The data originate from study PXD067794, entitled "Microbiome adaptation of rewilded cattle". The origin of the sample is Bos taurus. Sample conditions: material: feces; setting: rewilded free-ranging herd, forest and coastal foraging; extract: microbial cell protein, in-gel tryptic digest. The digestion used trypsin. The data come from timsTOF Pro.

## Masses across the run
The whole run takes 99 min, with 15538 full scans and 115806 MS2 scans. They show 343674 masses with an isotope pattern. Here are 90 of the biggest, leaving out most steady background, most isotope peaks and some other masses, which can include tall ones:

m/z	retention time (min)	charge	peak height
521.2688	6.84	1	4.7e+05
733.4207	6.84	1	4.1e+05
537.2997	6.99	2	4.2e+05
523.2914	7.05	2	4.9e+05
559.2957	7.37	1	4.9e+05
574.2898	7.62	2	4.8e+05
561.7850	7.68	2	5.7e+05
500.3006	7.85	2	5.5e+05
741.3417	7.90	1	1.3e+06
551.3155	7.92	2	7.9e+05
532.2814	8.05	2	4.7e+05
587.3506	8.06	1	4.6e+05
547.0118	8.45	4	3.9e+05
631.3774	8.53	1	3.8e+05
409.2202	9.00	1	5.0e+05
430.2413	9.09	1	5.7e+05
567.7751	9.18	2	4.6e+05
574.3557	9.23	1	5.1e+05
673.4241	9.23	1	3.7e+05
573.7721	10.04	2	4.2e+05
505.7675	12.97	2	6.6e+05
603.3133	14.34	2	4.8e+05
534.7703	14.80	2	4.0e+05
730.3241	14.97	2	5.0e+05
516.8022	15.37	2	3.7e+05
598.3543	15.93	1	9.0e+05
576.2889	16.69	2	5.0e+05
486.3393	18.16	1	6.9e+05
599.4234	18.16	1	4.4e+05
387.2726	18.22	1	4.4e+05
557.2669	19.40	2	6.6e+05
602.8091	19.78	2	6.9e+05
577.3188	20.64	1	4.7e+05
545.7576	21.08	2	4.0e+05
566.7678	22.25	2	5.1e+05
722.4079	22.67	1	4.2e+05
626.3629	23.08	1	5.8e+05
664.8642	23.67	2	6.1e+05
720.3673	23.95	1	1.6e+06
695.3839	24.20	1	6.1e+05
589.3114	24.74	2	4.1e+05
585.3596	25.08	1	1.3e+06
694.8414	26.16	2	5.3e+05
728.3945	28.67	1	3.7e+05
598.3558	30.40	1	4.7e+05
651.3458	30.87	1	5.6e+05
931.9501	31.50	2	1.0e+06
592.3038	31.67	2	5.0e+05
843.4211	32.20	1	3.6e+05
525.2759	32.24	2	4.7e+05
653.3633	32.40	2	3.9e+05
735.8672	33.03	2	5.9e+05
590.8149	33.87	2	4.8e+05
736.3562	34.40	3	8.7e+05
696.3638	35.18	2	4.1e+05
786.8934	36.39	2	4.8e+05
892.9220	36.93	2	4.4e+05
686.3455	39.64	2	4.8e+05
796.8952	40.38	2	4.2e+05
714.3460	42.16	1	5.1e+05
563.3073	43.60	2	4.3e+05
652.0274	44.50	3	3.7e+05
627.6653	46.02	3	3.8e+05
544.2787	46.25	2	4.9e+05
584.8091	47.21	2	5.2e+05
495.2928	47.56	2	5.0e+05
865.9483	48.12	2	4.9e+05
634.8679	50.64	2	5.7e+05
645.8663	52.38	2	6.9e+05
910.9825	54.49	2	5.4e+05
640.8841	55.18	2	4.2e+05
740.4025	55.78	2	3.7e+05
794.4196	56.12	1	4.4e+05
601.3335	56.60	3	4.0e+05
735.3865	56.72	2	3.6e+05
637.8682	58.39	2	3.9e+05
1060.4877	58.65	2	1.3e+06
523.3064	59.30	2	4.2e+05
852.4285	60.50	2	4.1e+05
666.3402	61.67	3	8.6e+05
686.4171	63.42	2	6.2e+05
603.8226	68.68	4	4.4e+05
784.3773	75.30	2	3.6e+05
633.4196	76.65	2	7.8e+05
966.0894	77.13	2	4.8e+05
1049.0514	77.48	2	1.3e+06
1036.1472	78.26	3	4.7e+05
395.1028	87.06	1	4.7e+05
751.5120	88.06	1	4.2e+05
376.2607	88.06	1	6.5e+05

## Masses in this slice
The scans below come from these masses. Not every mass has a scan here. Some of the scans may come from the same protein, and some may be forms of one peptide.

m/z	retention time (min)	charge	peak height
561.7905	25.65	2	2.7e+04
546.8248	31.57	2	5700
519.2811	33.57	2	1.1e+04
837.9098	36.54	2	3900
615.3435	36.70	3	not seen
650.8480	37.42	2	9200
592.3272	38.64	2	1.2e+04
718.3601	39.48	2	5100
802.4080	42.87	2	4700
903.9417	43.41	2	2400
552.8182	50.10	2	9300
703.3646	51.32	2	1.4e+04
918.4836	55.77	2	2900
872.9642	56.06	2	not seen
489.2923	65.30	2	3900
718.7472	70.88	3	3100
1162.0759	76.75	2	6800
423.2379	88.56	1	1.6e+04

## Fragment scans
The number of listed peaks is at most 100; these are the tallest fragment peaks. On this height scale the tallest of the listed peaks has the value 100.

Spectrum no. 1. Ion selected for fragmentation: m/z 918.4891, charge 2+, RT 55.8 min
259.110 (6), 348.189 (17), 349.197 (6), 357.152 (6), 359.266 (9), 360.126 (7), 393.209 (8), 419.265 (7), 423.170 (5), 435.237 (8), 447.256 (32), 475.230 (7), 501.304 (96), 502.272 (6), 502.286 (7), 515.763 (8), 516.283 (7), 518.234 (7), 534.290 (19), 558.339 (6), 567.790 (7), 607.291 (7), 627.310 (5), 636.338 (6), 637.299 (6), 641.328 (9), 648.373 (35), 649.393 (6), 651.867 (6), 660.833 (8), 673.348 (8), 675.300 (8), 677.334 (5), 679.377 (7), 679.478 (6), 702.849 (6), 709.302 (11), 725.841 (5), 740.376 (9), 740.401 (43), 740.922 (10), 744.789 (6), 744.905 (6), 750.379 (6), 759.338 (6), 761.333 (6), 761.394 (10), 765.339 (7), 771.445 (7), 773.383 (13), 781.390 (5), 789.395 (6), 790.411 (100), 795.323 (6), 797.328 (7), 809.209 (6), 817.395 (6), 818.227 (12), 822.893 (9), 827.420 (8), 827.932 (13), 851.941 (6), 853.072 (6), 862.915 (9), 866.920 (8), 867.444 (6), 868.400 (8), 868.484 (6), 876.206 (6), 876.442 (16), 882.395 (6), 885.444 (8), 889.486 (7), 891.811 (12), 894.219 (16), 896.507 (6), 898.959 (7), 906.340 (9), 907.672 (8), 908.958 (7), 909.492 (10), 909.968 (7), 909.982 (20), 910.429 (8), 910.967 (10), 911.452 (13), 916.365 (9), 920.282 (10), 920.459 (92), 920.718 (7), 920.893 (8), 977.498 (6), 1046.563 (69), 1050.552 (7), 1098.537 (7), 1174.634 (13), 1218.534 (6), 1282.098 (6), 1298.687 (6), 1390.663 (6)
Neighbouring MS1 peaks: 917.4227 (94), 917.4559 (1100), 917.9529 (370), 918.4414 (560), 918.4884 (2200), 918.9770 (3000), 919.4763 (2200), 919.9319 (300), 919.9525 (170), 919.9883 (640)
ID: IAYVSQQPW(ox)VFPGTVK
Assignment confidence: doubtful, 35%
Could also be: anything else - leaning, 65%
Protein: a variant or close relative of ATP binding cassette subfamily C member 4 (LOC100847574, A0AAA9SMB4), if the peptide is right
Assignments:
ion	m/z
b3	348.189
a4	419.265
b4	447.256
y5	501.304
b5-H2O	516.283
b5	534.290
y6	648.373
y13++	744.905
b7-NH3	773.383
b7	790.411
parent-H2O++	909.492
parent-NH3++	909.968
y9	1046.563
y10	1174.634

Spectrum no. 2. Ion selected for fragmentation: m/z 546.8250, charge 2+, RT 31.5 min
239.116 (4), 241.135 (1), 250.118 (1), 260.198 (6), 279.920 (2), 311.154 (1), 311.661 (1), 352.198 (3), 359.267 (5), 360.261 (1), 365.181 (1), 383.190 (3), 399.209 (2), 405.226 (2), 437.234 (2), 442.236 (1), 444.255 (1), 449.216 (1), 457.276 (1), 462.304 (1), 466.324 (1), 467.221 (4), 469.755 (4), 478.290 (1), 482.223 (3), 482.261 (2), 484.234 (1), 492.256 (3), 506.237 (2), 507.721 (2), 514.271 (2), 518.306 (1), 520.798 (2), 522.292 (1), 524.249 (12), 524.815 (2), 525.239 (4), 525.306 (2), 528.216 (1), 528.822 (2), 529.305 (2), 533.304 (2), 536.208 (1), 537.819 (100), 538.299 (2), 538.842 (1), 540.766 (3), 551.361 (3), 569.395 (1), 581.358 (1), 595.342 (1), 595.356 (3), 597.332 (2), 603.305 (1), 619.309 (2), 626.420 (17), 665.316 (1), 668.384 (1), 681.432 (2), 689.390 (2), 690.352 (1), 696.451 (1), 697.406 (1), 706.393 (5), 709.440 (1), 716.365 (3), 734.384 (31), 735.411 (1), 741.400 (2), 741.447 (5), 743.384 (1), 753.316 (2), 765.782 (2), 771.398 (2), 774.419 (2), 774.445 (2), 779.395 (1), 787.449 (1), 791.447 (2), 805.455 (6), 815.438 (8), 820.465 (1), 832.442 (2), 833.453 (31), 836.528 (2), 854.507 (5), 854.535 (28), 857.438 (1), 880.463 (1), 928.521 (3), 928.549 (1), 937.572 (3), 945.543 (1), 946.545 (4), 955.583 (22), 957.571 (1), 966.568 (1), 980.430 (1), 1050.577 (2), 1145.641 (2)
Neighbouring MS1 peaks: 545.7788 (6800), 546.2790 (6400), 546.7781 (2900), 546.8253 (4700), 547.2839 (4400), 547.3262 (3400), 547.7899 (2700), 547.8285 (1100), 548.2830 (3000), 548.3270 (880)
ID: HTLDGPLVLK
Assignment confidence: confident, 99%
Protein: ATP binding cassette subfamily C member 4 (LOC100847574, A0AAA9SMB4)
Assignments:
ion	m/z
b2	239.116
y2	260.198
b6++	311.154
b3	352.198
y3	359.267
internal LDGP	383.190
b4-H2O	449.216
b4	467.221
y9++	478.290
b5-H2O	506.237
b5	524.249
parent-H2O++	537.819
y5	569.395
y6	626.420
a7	706.393
b7-H2O	716.365
b7	734.384
y7	741.447
a8	805.455
b8-H2O	815.438
b8	833.453
y8-H2O	836.528
y8	854.535
b9-H2O	928.521
y9-H2O	937.572
b9	946.545
y9	955.583

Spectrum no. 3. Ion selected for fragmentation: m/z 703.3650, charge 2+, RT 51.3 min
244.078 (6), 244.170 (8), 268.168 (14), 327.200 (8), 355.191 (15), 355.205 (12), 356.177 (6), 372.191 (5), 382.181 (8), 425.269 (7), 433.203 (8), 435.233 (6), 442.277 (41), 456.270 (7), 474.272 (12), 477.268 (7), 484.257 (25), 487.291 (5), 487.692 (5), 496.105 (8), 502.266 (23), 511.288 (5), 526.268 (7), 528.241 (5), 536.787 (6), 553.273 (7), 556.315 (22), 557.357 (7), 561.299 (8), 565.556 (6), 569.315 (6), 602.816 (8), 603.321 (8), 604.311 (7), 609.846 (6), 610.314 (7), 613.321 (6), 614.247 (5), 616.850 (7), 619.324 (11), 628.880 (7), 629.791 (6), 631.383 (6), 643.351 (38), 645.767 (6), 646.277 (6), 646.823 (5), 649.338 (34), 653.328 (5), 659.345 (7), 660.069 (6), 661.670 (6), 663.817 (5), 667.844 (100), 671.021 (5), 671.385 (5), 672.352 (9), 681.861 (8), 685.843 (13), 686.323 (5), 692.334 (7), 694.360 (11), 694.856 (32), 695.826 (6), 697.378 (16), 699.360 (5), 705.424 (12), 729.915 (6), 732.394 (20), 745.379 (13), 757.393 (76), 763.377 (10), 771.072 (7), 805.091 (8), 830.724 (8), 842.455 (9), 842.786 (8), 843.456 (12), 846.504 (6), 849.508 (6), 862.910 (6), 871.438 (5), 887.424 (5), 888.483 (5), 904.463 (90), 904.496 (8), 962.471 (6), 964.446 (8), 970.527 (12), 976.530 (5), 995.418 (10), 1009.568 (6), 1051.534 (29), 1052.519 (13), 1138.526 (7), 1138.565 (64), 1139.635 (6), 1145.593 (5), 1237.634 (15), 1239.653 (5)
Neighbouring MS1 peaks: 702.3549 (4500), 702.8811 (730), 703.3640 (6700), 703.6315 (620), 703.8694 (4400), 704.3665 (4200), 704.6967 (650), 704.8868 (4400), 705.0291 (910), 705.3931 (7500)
ID: APVSFFNSNPIGR
Assignment confidence: confident, 99%
Protein: ATP binding cassette subfamily C member 4 (LOC100847574, A0AAA9SMB4)
Assignments:
ion	m/z
b3	268.168
a4	327.200
b4	355.191
y4	442.277
a5	474.272
b5-H2O	484.257
b5	502.266
y9++	526.268
y5	556.315
y11-H2O++	610.314
y11++	619.324
y6	643.351
b6	649.338
y12-NH3++	659.345
y12++	667.844
parent-H2O++	694.360
parent-NH3++	694.856
b7-H2O	745.379
y7	757.393
b7	763.377
y8-NH3	887.424
y8	904.463
b9	964.446
y9	1051.534
y10	1138.565
y11	1237.634

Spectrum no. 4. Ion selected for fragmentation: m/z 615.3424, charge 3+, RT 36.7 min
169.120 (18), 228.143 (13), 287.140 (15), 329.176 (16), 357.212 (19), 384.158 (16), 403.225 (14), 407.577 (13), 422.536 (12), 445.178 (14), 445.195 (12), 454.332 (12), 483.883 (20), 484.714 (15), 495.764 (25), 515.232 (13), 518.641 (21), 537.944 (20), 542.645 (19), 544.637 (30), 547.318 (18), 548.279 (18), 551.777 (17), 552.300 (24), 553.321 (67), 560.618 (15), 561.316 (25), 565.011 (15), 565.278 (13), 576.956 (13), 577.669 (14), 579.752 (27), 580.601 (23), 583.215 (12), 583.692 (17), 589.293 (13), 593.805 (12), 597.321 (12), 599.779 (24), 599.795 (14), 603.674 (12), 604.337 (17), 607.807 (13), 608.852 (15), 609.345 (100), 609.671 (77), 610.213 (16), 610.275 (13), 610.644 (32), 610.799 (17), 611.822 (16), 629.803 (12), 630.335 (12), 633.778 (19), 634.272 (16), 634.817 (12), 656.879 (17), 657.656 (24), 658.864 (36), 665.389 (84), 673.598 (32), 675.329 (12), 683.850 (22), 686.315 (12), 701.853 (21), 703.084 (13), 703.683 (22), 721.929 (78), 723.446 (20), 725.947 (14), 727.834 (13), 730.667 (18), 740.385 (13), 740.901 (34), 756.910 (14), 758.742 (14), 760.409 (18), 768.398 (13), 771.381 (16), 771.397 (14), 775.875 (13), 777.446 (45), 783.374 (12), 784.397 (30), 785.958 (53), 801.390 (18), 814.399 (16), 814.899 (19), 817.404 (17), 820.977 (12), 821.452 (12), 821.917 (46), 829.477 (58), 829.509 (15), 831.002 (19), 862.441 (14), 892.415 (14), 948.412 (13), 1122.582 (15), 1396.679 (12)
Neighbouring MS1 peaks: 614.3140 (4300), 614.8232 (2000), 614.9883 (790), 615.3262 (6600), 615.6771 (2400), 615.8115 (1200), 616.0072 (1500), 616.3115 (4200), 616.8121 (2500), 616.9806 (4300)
ID: DASQILILKDDKTVER
Assignment confidence: confident, 99%
Protein: ATP binding cassette subfamily C member 4 (LOC100847574, A0AAA9SMB4)
Assignments:
ion	m/z
y2-NH3	287.140
internal LKD	357.212
b4-H2O	384.158
y3	403.225
y8++	495.764
y9++	552.300
y14+++	553.321
y10++	608.852
parent-H2O+++	609.345
parent-NH3+++	609.671
y11-NH3++	656.879
y11++	665.389
y12++	721.929
y13-NH3++	777.446
y13++	785.958
y14-NH3++	820.977
y14++	829.477

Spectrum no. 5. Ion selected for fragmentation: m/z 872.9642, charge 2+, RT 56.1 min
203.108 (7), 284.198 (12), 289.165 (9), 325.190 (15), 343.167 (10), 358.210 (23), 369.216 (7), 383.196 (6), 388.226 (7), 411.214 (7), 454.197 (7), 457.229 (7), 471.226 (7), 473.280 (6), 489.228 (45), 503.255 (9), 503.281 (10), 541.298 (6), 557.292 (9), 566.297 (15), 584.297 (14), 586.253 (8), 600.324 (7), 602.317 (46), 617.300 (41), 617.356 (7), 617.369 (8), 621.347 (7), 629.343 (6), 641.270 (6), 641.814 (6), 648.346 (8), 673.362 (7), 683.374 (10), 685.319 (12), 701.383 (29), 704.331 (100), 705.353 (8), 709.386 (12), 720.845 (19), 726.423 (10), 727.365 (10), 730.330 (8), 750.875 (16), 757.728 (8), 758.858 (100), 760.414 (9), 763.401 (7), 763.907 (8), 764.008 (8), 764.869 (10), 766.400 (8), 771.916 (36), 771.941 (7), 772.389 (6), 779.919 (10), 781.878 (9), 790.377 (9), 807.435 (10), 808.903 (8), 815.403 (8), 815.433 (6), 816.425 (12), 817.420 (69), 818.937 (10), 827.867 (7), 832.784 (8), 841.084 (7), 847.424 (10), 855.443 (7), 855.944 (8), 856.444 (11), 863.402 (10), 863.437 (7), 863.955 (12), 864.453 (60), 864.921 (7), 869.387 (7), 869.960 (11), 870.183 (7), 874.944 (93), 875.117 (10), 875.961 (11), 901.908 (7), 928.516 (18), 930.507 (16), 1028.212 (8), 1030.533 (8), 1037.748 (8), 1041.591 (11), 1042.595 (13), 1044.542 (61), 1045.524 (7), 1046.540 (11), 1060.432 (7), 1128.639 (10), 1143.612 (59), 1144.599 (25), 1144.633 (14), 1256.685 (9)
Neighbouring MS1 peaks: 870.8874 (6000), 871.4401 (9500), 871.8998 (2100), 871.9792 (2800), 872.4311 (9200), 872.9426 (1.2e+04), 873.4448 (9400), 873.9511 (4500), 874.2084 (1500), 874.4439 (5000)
ID: TTTGQIVNLLSNDVNR
Assignment confidence: confident, 99%
Protein: ATP binding cassette subfamily C member 4 (LOC100847574, A0AAA9SMB4)
Assignments:
ion	m/z
y2	289.165
b4-H2O	343.167
y3	388.226
b5-H2O	471.226
b5	489.228
y4	503.255
b6-H2O	584.297
b6	602.317
y5	617.300
b7-H2O	683.374
b7	701.383
y6	704.331
y14-NH3++	763.401
y14-NH3++ M+1	763.907
y14++	771.916
b8	815.433
y7	817.420
parent-H2O++	863.955
parent-NH3++	864.453
b9	928.516
y8	930.507
b10	1041.591
b10 M+1	1042.595
y9	1044.542
b11	1128.639
y10	1143.612
y11	1256.685

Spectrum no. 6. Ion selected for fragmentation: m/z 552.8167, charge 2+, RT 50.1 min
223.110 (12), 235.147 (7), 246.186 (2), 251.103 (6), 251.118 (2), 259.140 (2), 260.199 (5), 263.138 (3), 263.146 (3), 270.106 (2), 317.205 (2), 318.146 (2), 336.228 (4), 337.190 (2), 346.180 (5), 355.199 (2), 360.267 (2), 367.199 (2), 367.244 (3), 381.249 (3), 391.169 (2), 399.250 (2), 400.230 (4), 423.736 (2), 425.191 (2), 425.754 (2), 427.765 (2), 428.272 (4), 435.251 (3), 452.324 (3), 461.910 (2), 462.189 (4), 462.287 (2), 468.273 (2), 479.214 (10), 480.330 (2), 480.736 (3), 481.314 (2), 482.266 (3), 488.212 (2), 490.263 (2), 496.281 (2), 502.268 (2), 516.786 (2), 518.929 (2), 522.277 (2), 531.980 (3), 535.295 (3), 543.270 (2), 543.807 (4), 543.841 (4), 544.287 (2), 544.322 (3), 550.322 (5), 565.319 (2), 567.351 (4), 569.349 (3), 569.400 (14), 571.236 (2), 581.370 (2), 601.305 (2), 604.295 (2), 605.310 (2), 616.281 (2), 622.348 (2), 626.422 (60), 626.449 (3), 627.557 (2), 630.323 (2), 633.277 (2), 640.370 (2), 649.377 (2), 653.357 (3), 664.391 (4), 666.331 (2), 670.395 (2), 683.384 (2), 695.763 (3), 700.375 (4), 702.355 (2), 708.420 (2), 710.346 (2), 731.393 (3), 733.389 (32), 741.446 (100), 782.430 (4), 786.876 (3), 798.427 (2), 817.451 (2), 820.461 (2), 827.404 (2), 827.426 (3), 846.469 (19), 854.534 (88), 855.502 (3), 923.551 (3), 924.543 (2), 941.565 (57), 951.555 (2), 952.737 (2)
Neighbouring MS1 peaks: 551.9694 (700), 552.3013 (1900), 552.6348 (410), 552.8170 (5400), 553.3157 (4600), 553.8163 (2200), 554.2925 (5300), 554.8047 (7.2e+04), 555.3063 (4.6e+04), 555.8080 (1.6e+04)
ID: YSLDGPLVLK
Assignment confidence: confident, 99%
Protein: a variant or close relative of ATP binding cassette subfamily C member 4 (LOC100847574, A0AAA9SMB4)
Assignments:
ion	m/z
a2	223.110
b2	251.103
y2	260.199
internal DGP	270.106
b3-H2O	346.180
y8++	427.765
y9-H2O++	462.287
b4	479.214
parent-H2O++	543.807
y5	569.400
y6	626.422
b6	633.277
y7	741.446
b8-H2O	827.426
y8	854.534
y9-H2O	923.551
y9-NH3	924.543
y9	941.565

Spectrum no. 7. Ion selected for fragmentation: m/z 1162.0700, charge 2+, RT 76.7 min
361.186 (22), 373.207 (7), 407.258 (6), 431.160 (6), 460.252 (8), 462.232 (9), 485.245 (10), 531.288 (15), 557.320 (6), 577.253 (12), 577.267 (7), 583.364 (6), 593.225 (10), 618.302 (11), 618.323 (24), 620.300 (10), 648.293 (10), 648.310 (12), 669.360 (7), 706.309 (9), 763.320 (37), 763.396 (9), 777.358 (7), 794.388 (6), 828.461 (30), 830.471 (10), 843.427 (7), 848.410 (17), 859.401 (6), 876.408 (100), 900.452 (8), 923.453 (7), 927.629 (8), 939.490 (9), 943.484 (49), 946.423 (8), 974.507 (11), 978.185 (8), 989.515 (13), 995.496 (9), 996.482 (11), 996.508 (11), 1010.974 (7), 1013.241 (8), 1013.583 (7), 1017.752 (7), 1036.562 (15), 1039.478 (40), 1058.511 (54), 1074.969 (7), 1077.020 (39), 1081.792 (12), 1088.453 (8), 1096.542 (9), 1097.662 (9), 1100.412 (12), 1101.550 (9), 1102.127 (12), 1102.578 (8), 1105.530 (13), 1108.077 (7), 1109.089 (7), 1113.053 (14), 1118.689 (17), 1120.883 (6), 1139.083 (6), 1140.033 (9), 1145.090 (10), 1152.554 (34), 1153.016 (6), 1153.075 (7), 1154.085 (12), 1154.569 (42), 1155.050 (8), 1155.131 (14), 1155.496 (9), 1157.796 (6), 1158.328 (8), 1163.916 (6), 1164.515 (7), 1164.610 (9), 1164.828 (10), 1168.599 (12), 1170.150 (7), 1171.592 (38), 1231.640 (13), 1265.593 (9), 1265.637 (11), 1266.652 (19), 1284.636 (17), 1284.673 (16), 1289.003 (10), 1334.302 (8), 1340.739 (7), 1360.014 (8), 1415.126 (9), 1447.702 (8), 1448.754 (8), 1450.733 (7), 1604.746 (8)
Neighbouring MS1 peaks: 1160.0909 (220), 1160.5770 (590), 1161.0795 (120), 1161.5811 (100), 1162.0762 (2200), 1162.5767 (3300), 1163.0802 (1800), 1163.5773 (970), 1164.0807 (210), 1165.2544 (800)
ID: AVYQDADIYLLDDPLSAVDAR
Assignment confidence: confident, 99%
Protein: ATP binding cassette subfamily C member 4 (LOC100847574, A0AAA9SMB4)
Assignments:
ion	m/z
y3	361.186
y4	460.252
b4	462.232
y5	531.288
b5	577.267
y6	618.323
a6	620.300
b6	648.293
b7	763.320
y8	828.461
a8	848.410
b8	876.408
y9	943.484
y18++	995.496
b9	1039.478
y10	1058.511
y19++	1077.020
b10	1152.554
parent-H2O++	1153.075
y11-NH3	1154.569
y11	1171.592
b11	1265.637
y12-H2O	1266.652
y12	1284.673

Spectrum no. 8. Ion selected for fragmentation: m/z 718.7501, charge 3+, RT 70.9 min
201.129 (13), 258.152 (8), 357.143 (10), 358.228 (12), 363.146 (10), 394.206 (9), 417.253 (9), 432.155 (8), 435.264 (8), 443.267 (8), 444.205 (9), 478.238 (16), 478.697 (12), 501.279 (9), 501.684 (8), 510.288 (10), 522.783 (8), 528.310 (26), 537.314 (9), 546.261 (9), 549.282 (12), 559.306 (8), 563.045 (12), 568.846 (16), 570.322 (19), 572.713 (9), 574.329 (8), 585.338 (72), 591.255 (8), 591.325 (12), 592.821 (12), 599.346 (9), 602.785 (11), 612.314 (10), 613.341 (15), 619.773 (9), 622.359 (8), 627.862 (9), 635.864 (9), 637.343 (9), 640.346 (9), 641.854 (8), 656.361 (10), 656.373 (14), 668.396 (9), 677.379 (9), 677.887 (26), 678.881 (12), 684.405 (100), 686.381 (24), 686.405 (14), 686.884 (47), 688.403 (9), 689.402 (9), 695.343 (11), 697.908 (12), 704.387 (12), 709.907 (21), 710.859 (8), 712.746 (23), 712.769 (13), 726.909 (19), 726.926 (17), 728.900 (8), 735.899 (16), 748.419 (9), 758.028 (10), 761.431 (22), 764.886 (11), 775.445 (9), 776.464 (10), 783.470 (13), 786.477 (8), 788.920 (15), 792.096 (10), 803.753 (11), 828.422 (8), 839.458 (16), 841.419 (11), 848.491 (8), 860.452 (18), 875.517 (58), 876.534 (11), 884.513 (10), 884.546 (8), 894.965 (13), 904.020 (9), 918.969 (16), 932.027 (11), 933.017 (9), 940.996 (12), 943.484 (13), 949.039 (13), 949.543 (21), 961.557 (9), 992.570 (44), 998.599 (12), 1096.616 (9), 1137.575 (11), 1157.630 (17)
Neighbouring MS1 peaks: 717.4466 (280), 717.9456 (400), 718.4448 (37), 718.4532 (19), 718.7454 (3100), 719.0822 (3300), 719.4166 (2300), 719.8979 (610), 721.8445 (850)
ID: GLSFTVRPGELLTVVGPVGAGK
Assignment confidence: confident, 99%
Protein: ATP binding cassette subfamily C member 4 (LOC100847574, A0AAA9SMB4)
Assignments:
ion	m/z
b10++	522.783
y6	528.310
b11-H2O++	570.322
y7	585.338
b12++	635.864
b13-H2O++	677.379
y8	684.405
b13++	686.381
y15-H2O++	688.403
parent-H2O+++	712.746
b14-H2O++	726.909
b7	761.431
y16++	775.445
y9	783.470
y18++	875.517
y10	884.513
b19-NH3++	932.027
y19++	949.039
y19++ M+1	949.543
y20++	992.570
b11	1157.630

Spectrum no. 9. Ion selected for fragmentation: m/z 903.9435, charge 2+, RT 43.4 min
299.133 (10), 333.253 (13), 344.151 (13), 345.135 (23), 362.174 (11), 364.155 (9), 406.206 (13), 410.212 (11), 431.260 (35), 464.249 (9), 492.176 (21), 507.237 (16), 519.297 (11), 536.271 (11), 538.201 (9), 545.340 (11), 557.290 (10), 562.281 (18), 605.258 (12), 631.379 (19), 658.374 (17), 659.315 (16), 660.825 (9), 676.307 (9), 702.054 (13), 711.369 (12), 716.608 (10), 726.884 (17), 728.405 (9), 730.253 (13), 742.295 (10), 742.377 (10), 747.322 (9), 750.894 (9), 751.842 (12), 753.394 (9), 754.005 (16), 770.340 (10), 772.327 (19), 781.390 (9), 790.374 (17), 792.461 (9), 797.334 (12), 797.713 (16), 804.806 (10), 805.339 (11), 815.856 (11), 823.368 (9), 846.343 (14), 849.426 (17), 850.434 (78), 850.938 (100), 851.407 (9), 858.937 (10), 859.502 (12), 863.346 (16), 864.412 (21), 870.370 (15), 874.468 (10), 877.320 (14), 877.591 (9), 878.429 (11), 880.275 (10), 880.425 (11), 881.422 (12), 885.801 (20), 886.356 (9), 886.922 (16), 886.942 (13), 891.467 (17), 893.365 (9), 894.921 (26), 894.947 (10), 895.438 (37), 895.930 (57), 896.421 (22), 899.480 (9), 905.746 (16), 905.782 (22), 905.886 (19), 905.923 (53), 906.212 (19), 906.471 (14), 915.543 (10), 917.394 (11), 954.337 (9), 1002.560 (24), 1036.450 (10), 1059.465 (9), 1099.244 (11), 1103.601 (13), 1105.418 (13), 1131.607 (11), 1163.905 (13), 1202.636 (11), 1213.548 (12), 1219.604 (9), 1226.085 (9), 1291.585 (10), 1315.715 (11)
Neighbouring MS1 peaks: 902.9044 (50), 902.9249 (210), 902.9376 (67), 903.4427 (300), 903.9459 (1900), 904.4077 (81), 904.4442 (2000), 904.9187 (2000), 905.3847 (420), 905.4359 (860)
ID: M(ox)NTELAESGLNLSVGQK
Assignment confidence: fairly confident, 90%
Protein: a variant or close relative of ATP binding cassette subfamily C member 4 (LOC100847574, A0AAA9SMB4)
Assignments:
ion	m/z
b3-CH4SO	299.133
y4	431.260
b4	492.176
y11-H2O++	557.290
b5	605.258
y6	631.379
y13++	658.374
b6	676.307
y7-NH3	728.405
b7	805.339
parent-H2O++	894.947
parent-NH3++	895.438
y9	915.543
y10	1002.560
y11	1131.607
y12	1202.636
y13	1315.715

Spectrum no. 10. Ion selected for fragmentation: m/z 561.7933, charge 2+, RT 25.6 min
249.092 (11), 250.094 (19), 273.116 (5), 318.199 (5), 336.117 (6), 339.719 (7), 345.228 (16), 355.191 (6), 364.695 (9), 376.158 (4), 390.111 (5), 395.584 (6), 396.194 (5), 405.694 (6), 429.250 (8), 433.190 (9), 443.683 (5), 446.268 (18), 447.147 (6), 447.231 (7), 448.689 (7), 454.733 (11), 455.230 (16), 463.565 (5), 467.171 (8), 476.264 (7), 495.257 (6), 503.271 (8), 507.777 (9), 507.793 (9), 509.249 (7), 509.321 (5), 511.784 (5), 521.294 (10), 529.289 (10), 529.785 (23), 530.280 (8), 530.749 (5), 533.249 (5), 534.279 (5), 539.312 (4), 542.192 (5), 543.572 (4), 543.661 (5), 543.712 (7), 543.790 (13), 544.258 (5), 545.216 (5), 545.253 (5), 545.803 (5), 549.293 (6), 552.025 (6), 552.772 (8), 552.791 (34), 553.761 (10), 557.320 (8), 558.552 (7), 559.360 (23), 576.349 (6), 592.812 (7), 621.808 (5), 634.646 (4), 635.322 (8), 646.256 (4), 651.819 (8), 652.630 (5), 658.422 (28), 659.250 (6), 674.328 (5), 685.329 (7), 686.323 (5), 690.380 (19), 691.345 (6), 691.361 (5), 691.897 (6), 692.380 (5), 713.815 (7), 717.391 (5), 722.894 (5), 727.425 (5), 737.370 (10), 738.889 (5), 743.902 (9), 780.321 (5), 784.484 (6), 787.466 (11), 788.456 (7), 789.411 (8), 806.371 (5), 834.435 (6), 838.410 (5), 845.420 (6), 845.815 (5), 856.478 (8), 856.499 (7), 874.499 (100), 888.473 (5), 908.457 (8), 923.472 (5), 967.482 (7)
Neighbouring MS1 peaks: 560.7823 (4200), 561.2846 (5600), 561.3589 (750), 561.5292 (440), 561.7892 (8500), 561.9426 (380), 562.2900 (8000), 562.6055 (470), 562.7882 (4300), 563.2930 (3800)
ID: TM(ox)SEVITGIR
Assignment confidence: confident, 99%
Protein: ATP binding cassette subfamily C member 4 (LOC100847574, A0AAA9SMB4)
Assignments:
ion	m/z
b2	249.092
b3	336.117
y3	345.228
y4-NH3	429.250
y4	446.268
b4-H2O	447.147
parent-H2O++	552.791
y5	559.360
y6	658.422
y7	787.466
y8-H2O	856.499
y8	874.499

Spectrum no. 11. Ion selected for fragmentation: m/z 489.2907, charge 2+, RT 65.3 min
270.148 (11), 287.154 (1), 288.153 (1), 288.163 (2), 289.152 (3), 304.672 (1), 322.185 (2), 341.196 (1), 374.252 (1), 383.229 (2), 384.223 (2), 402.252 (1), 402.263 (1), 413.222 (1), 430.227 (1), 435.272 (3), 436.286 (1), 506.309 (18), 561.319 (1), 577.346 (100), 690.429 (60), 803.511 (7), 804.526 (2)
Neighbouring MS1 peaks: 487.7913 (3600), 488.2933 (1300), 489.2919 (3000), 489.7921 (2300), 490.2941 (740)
ID: SSLIAALFR
Assignment confidence: tentative, 60%
Could also be: SSIIAALFR - doubtful, 35%
Protein: a variant or close relative of ATP binding cassette subfamily C member 4 (LOC100847574, A0AAA9SMB4)
Assignments for the first candidate:
ion	m/z
b3-H2O	270.148
b3	288.153
y2	322.185
b4-H2O	383.229
y7++	402.263
y3	435.272
y4	506.309
y5	577.346
y6	690.429
y7	803.511

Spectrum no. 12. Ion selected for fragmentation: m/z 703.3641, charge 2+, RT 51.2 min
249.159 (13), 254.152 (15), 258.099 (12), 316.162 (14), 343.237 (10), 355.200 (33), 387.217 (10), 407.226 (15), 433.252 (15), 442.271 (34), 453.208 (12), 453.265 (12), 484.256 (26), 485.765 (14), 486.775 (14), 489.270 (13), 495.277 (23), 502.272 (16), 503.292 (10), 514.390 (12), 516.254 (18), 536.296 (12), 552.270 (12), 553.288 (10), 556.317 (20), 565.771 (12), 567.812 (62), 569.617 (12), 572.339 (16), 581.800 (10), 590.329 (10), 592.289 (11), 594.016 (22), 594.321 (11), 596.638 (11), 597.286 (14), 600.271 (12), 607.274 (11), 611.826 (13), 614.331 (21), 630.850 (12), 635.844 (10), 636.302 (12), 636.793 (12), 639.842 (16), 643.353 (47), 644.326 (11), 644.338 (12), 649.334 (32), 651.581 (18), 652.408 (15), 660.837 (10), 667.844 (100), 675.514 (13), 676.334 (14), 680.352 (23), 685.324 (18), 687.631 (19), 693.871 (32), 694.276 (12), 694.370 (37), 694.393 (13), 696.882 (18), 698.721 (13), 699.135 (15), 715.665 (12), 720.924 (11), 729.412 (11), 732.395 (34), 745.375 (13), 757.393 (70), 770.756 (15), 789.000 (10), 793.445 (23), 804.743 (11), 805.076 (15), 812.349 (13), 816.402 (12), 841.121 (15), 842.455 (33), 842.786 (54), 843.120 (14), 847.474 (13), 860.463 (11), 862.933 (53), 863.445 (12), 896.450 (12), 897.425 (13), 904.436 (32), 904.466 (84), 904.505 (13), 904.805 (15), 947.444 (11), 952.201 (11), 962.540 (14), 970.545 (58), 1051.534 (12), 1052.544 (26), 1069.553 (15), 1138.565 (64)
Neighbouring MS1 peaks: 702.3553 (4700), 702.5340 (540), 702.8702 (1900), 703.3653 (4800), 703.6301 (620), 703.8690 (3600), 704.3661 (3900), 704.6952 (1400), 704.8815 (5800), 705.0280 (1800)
The same precursor as scan 3 and at about the same time. Recurring here: scan 3's y4, y5, y6, y7, y8, y9, y10 and y12++.
ID: APVSFFNSNPIGR
Assignment confidence: confident, 99%
Protein: ATP binding cassette subfamily C member 4 (LOC100847574, A0AAA9SMB4)
Assignments:
ion	m/z
b4	355.200
y4	442.271
b5-H2O	484.256
b5	502.272
y5	556.317
y6	643.353
b6	649.334
y12++	667.844
parent-H2O++	694.370
b7-H2O	745.375
y7	757.393
y8	904.466
b9-NH3	947.444
y9	1051.534
y10	1138.565

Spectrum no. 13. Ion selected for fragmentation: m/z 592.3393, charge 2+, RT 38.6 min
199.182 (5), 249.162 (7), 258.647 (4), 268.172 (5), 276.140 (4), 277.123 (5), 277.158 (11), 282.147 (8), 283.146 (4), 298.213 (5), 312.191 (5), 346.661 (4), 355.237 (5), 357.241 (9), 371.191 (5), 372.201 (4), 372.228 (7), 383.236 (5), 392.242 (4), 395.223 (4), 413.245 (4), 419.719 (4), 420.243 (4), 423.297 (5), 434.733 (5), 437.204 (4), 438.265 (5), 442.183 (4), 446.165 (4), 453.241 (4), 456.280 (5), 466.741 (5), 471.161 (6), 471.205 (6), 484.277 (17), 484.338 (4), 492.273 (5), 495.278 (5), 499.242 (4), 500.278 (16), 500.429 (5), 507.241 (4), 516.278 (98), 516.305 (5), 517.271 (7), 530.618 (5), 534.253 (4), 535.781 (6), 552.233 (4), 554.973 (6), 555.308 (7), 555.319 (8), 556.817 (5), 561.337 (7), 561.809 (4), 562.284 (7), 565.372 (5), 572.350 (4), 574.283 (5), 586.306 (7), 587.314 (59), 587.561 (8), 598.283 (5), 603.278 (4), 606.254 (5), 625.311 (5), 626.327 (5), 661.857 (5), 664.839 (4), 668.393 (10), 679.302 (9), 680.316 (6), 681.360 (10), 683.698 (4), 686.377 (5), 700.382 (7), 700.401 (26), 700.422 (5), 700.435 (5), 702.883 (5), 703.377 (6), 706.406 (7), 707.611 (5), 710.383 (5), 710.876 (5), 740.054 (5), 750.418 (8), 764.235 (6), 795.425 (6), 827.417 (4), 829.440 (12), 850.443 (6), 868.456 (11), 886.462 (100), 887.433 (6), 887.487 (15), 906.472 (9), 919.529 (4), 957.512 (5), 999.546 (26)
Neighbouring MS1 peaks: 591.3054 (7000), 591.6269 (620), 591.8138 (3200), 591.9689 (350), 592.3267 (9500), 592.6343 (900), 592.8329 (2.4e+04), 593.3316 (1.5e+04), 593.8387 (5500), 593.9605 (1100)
ID: ALLGELAPSQGK
Assignment confidence: confident, 99%
Protein: ATP binding cassette subfamily C member 4 (LOC100847574, A0AAA9SMB4)
Assignments:
ion	m/z
b3	298.213
b4	355.237
internal GELA	371.191
y9-H2O++	434.733
a5	456.280
b5	484.277
y10++	500.278
y5	516.278
y11++	556.817
y6	587.314
b7	668.393
y7	700.401
y8	829.440
y9-H2O	868.456
y9	886.462
y10	999.546

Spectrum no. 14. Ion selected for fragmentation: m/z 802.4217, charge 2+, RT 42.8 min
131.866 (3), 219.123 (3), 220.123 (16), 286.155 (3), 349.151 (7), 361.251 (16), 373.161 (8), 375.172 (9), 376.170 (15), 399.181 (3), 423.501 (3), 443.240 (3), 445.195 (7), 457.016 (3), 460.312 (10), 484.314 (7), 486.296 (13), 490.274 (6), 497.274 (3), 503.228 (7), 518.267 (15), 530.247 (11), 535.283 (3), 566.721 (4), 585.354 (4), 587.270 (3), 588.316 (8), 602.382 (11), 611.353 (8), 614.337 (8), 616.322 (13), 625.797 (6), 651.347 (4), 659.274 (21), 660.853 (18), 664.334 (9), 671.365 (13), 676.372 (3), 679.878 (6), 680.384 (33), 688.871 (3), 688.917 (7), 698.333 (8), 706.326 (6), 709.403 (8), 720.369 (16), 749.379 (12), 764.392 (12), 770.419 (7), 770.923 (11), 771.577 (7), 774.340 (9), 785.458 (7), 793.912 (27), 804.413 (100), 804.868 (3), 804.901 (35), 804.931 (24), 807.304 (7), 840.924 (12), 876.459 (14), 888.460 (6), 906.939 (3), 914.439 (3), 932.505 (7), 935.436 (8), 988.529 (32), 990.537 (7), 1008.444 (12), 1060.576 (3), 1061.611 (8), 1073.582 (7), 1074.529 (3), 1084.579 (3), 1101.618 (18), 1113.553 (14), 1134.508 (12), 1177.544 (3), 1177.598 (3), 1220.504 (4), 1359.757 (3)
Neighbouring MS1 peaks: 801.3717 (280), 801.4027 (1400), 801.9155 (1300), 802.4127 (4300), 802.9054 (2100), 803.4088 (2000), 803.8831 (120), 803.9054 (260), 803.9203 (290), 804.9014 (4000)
ID: M(ox)VQQLGEAEAAVLTK
Assignment confidence: fairly confident, 90%
Protein: a variant or close relative of ATP binding cassette subfamily C member 4 (LOC100847574, A0AAA9SMB4)
Assignments:
ion	m/z
y3	361.251
b3	375.172
y4	460.312
b4	503.228
y6-NH3	585.354
a5	588.316
y6	602.382
b5	616.322
parent-CH4SO++	770.419
parent-CH4SO++ M+1	770.923
parent-NH3++	793.912
y10	988.529
y11-NH3	1084.579
y11	1101.618

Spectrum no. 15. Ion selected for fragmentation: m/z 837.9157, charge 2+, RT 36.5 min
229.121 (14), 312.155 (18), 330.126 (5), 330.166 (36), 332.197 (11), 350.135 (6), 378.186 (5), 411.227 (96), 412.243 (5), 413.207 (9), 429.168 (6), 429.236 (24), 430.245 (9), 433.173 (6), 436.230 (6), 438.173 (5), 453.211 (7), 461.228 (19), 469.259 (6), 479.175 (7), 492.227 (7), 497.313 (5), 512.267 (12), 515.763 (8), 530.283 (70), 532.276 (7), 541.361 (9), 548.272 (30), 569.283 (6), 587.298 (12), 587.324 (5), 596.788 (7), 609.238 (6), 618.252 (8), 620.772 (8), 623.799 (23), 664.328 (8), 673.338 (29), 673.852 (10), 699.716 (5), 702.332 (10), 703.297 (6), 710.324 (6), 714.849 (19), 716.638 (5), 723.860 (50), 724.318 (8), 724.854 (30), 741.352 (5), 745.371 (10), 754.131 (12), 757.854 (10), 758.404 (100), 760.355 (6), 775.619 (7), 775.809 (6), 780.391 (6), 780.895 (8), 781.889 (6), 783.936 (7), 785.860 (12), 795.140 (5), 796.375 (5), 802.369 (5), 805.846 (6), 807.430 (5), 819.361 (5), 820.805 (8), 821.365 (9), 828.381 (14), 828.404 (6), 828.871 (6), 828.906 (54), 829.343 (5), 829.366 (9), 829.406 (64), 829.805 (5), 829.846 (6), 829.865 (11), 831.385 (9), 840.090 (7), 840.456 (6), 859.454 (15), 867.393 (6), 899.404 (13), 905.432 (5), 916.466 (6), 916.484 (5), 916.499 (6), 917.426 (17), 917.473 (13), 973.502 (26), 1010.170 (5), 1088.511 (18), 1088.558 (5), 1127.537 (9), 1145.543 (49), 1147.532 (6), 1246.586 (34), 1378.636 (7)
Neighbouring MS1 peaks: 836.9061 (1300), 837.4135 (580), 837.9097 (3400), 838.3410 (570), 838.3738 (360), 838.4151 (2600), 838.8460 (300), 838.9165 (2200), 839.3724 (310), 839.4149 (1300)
ID: DLTVTGDGGTPLSEGQK
Assignment confidence: confident, 99%
Protein: ATP binding cassette subfamily C member 4 (LOC100847574, A0AAA9SMB4)
Assignments:
ion	m/z
b2	229.121
b3-H2O	312.155
b3	330.166
y3	332.197
b4-H2O	411.227
b4	429.236
y4	461.228
b5-H2O	512.267
b5	530.283
y5	548.272
b6-H2O	569.283
b6	587.298
y13++	623.799
y14-H2O++	664.328
y14++	673.338
b7	702.332
y15-H2O++	714.849
y15++	723.860
b8-H2O	741.352
y7	758.404
y16++	780.391
y16++ M+1	780.895
parent-H2O++	828.906
parent-NH3++	829.406
y8	859.454
b10-H2O	899.404
y9	916.466
b10	917.426
y10	973.502
y11	1088.511
b12	1127.537
y12	1145.543
y13	1246.586

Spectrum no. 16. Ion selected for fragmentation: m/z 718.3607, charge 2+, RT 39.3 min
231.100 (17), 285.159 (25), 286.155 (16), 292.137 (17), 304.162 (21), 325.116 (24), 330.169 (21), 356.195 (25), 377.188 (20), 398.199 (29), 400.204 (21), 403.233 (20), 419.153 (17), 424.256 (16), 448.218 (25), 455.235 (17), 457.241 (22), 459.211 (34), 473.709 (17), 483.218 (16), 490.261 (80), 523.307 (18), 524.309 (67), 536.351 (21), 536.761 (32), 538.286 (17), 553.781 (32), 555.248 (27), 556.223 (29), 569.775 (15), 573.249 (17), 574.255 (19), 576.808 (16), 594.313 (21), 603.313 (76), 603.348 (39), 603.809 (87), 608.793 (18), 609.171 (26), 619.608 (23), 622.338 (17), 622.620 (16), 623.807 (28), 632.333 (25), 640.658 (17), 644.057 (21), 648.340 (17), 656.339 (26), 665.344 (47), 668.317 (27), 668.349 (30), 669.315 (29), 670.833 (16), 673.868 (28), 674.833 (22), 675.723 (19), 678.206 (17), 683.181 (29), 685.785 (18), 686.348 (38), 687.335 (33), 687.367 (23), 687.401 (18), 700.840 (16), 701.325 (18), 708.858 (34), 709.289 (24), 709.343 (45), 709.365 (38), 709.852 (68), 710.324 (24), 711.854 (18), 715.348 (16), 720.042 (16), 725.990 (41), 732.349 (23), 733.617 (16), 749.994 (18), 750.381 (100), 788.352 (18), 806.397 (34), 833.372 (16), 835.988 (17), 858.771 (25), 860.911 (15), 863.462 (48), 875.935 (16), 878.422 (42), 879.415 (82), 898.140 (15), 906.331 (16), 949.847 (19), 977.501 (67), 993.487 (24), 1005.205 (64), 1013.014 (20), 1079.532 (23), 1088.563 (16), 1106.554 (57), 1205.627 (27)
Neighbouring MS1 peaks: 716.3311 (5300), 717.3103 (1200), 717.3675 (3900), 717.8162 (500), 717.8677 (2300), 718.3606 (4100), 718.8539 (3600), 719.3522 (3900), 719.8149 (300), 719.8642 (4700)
ID: TEVENLM(ox)ISVER
Assignment confidence: confident, 99%
Protein: ATP binding cassette subfamily C member 4 (LOC100847574, A0AAA9SMB4)
Assignments:
ion	m/z
b2	231.100
y2-H2O	286.155
y2	304.162
b3	330.169
y3	403.233
b4	459.211
y4	490.261
y9++	553.781
b5-H2O	555.248
b5-NH3	556.223
b5	573.249
y10-H2O++	594.313
y10++	603.313
y5	603.348
b6-H2O	668.317
b6-NH3	669.315
b6	686.348
parent-H2O++	709.343
parent-NH3++	709.852
y6	750.381
b7	833.372
y7	863.462
y8	977.501
y9	1106.554
y10	1205.627

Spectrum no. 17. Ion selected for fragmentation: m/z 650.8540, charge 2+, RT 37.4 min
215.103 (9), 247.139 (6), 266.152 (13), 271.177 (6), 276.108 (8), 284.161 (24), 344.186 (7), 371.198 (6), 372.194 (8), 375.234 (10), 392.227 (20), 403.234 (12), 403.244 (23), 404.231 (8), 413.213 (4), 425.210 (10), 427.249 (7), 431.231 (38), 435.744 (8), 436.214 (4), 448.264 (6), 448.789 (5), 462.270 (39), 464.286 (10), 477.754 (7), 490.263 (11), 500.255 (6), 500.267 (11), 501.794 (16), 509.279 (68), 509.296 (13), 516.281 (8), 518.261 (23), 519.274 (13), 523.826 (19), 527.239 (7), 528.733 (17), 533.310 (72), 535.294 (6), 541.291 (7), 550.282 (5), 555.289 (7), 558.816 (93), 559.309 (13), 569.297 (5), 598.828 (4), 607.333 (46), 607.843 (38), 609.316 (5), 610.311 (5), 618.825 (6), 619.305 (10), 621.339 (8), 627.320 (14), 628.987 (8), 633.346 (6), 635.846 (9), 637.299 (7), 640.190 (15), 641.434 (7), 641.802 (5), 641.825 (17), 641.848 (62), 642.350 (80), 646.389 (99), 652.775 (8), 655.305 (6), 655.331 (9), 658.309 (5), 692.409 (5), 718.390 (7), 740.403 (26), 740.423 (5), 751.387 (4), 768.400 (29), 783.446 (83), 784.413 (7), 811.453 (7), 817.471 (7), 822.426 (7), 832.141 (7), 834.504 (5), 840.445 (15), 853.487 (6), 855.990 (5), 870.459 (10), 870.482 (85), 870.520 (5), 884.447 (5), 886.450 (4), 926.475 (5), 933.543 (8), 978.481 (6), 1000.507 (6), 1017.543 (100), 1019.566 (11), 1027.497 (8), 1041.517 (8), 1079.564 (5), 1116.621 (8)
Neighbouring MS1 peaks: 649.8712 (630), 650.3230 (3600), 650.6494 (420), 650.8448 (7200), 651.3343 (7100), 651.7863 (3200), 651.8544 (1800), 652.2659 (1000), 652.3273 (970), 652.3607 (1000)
ID: SPVFSHLASSLR
Assignment confidence: confident, 99%
Protein: ATP binding cassette subfamily C member 4 (LOC100847574, A0AAA9SMB4)
Assignments:
ion	m/z
b3-H2O	266.152
y2-NH3	271.177
b3	284.161
y3	375.234
y7++	392.227
a4	403.234
b4-H2O	413.213
b4	431.231
y8++	435.744
y4	462.270
a5	490.263
b5-H2O	500.255
y9-H2O++	500.267
y9++	509.279
y5-NH3	516.281
b5	518.261
y5	533.310
y10++	558.816
y11-NH3++	598.828
y11++	607.333
b6-H2O	637.299
parent-H2O++	641.848
parent-NH3++	642.350
y6	646.389
b6	655.331
b7	768.400
y7	783.446
y8	870.482
b9	926.475
y9-NH3	1000.507
y9	1017.543
y10	1116.621

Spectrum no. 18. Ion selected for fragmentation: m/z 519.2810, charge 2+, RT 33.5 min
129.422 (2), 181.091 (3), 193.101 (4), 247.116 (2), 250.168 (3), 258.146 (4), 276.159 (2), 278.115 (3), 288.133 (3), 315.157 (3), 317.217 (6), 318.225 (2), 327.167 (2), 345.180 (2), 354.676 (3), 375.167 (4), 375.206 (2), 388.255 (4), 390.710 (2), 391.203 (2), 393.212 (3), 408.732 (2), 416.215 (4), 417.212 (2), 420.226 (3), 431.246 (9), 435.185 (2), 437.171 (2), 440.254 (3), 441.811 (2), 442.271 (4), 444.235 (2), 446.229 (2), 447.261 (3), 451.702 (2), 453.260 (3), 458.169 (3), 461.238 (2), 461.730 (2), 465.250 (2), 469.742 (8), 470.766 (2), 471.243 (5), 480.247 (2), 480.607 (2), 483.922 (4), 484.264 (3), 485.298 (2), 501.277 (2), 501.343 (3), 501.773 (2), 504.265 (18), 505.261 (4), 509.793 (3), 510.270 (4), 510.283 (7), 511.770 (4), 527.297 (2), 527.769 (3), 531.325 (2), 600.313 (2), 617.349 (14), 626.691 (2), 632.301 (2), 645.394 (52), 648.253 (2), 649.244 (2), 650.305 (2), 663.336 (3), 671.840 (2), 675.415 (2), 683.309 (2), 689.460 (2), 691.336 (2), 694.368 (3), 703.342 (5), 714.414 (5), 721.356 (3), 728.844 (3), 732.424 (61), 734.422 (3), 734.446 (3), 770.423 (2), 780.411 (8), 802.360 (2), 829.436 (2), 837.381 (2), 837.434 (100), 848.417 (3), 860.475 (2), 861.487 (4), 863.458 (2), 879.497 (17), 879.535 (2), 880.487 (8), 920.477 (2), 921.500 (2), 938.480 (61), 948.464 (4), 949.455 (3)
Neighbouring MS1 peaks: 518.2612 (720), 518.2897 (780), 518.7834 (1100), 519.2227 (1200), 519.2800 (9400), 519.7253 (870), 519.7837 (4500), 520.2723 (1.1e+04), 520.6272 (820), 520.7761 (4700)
ID: VTGYLDLEK
Assignment confidence: confident, 99%
Protein: ATP binding cassette subfamily C member 4 (LOC100847574, A0AAA9SMB4)
Assignments:
ion	m/z
b3	258.146
y6++	390.710
y8++	469.742
internal LDLE	471.243
y4	504.265
internal YLDL	505.261
parent-H2O++	510.270
y5	617.349
y6	780.411
y7	837.434
y8-H2O	920.477
y8	938.480

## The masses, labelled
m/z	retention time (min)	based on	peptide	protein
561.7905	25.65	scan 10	TM(ox)SEVITGIR	ATP binding cassette subfamily C member 4 (A0AAA9SMB4)
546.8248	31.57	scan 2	HTLDGPLVLK	ATP binding cassette subfamily C member 4 (A0AAA9SMB4)
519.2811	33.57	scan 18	VTGYLDLEK	ATP binding cassette subfamily C member 4 (A0AAA9SMB4)
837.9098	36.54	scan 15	DLTVTGDGGTPLSEGQK	ATP binding cassette subfamily C member 4 (A0AAA9SMB4)
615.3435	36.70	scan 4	DASQILILKDDKTVER	ATP binding cassette subfamily C member 4 (A0AAA9SMB4)
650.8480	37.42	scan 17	SPVFSHLASSLR	ATP binding cassette subfamily C member 4 (A0AAA9SMB4)
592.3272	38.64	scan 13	ALLGELAPSQGK	ATP binding cassette subfamily C member 4 (A0AAA9SMB4)
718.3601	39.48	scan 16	TEVENLM(ox)ISVER	ATP binding cassette subfamily C member 4 (A0AAA9SMB4)
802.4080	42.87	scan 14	M(ox)VQQLGEAEAAVLTK	a variant or close relative of ATP binding cassette subfamily C member 4 (A0AAA9SMB4)
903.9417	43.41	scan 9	M(ox)NTELAESGLNLSVGQK	a variant or close relative of ATP binding cassette subfamily C member 4 (A0AAA9SMB4)
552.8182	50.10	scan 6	YSLDGPLVLK	a variant or close relative of ATP binding cassette subfamily C member 4 (A0AAA9SMB4)
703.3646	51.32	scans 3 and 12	APVSFFNSNPIGR	ATP binding cassette subfamily C member 4 (A0AAA9SMB4)
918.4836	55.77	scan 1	IAYVSQQPW(ox)VFPGTVK (only a guess)	a variant or close relative of ATP binding cassette subfamily C member 4 (A0AAA9SMB4), if the peptide is right
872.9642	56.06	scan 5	TTTGQIVNLLSNDVNR	ATP binding cassette subfamily C member 4 (A0AAA9SMB4)
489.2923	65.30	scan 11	SSLIAALFR (I or L uncertain)	a variant or close relative of ATP binding cassette subfamily C member 4 (A0AAA9SMB4)
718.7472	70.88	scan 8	GLSFTVRPGELLTVVGPVGAGK	ATP binding cassette subfamily C member 4 (A0AAA9SMB4)
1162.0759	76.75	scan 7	AVYQDADIYLLDDPLSAVDAR	ATP binding cassette subfamily C member 4 (A0AAA9SMB4)
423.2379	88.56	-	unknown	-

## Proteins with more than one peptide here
- Scans 2, 3, 4, 5, 6, 7, 8, 9, 10, 11, 12, 13, 14, 15, 16, 17 and 18: 16 peptides of ATP binding cassette subfamily C member 4 (LOC100847574, A0AAA9SMB4) or of its close relatives. Scan 1 may belong here too.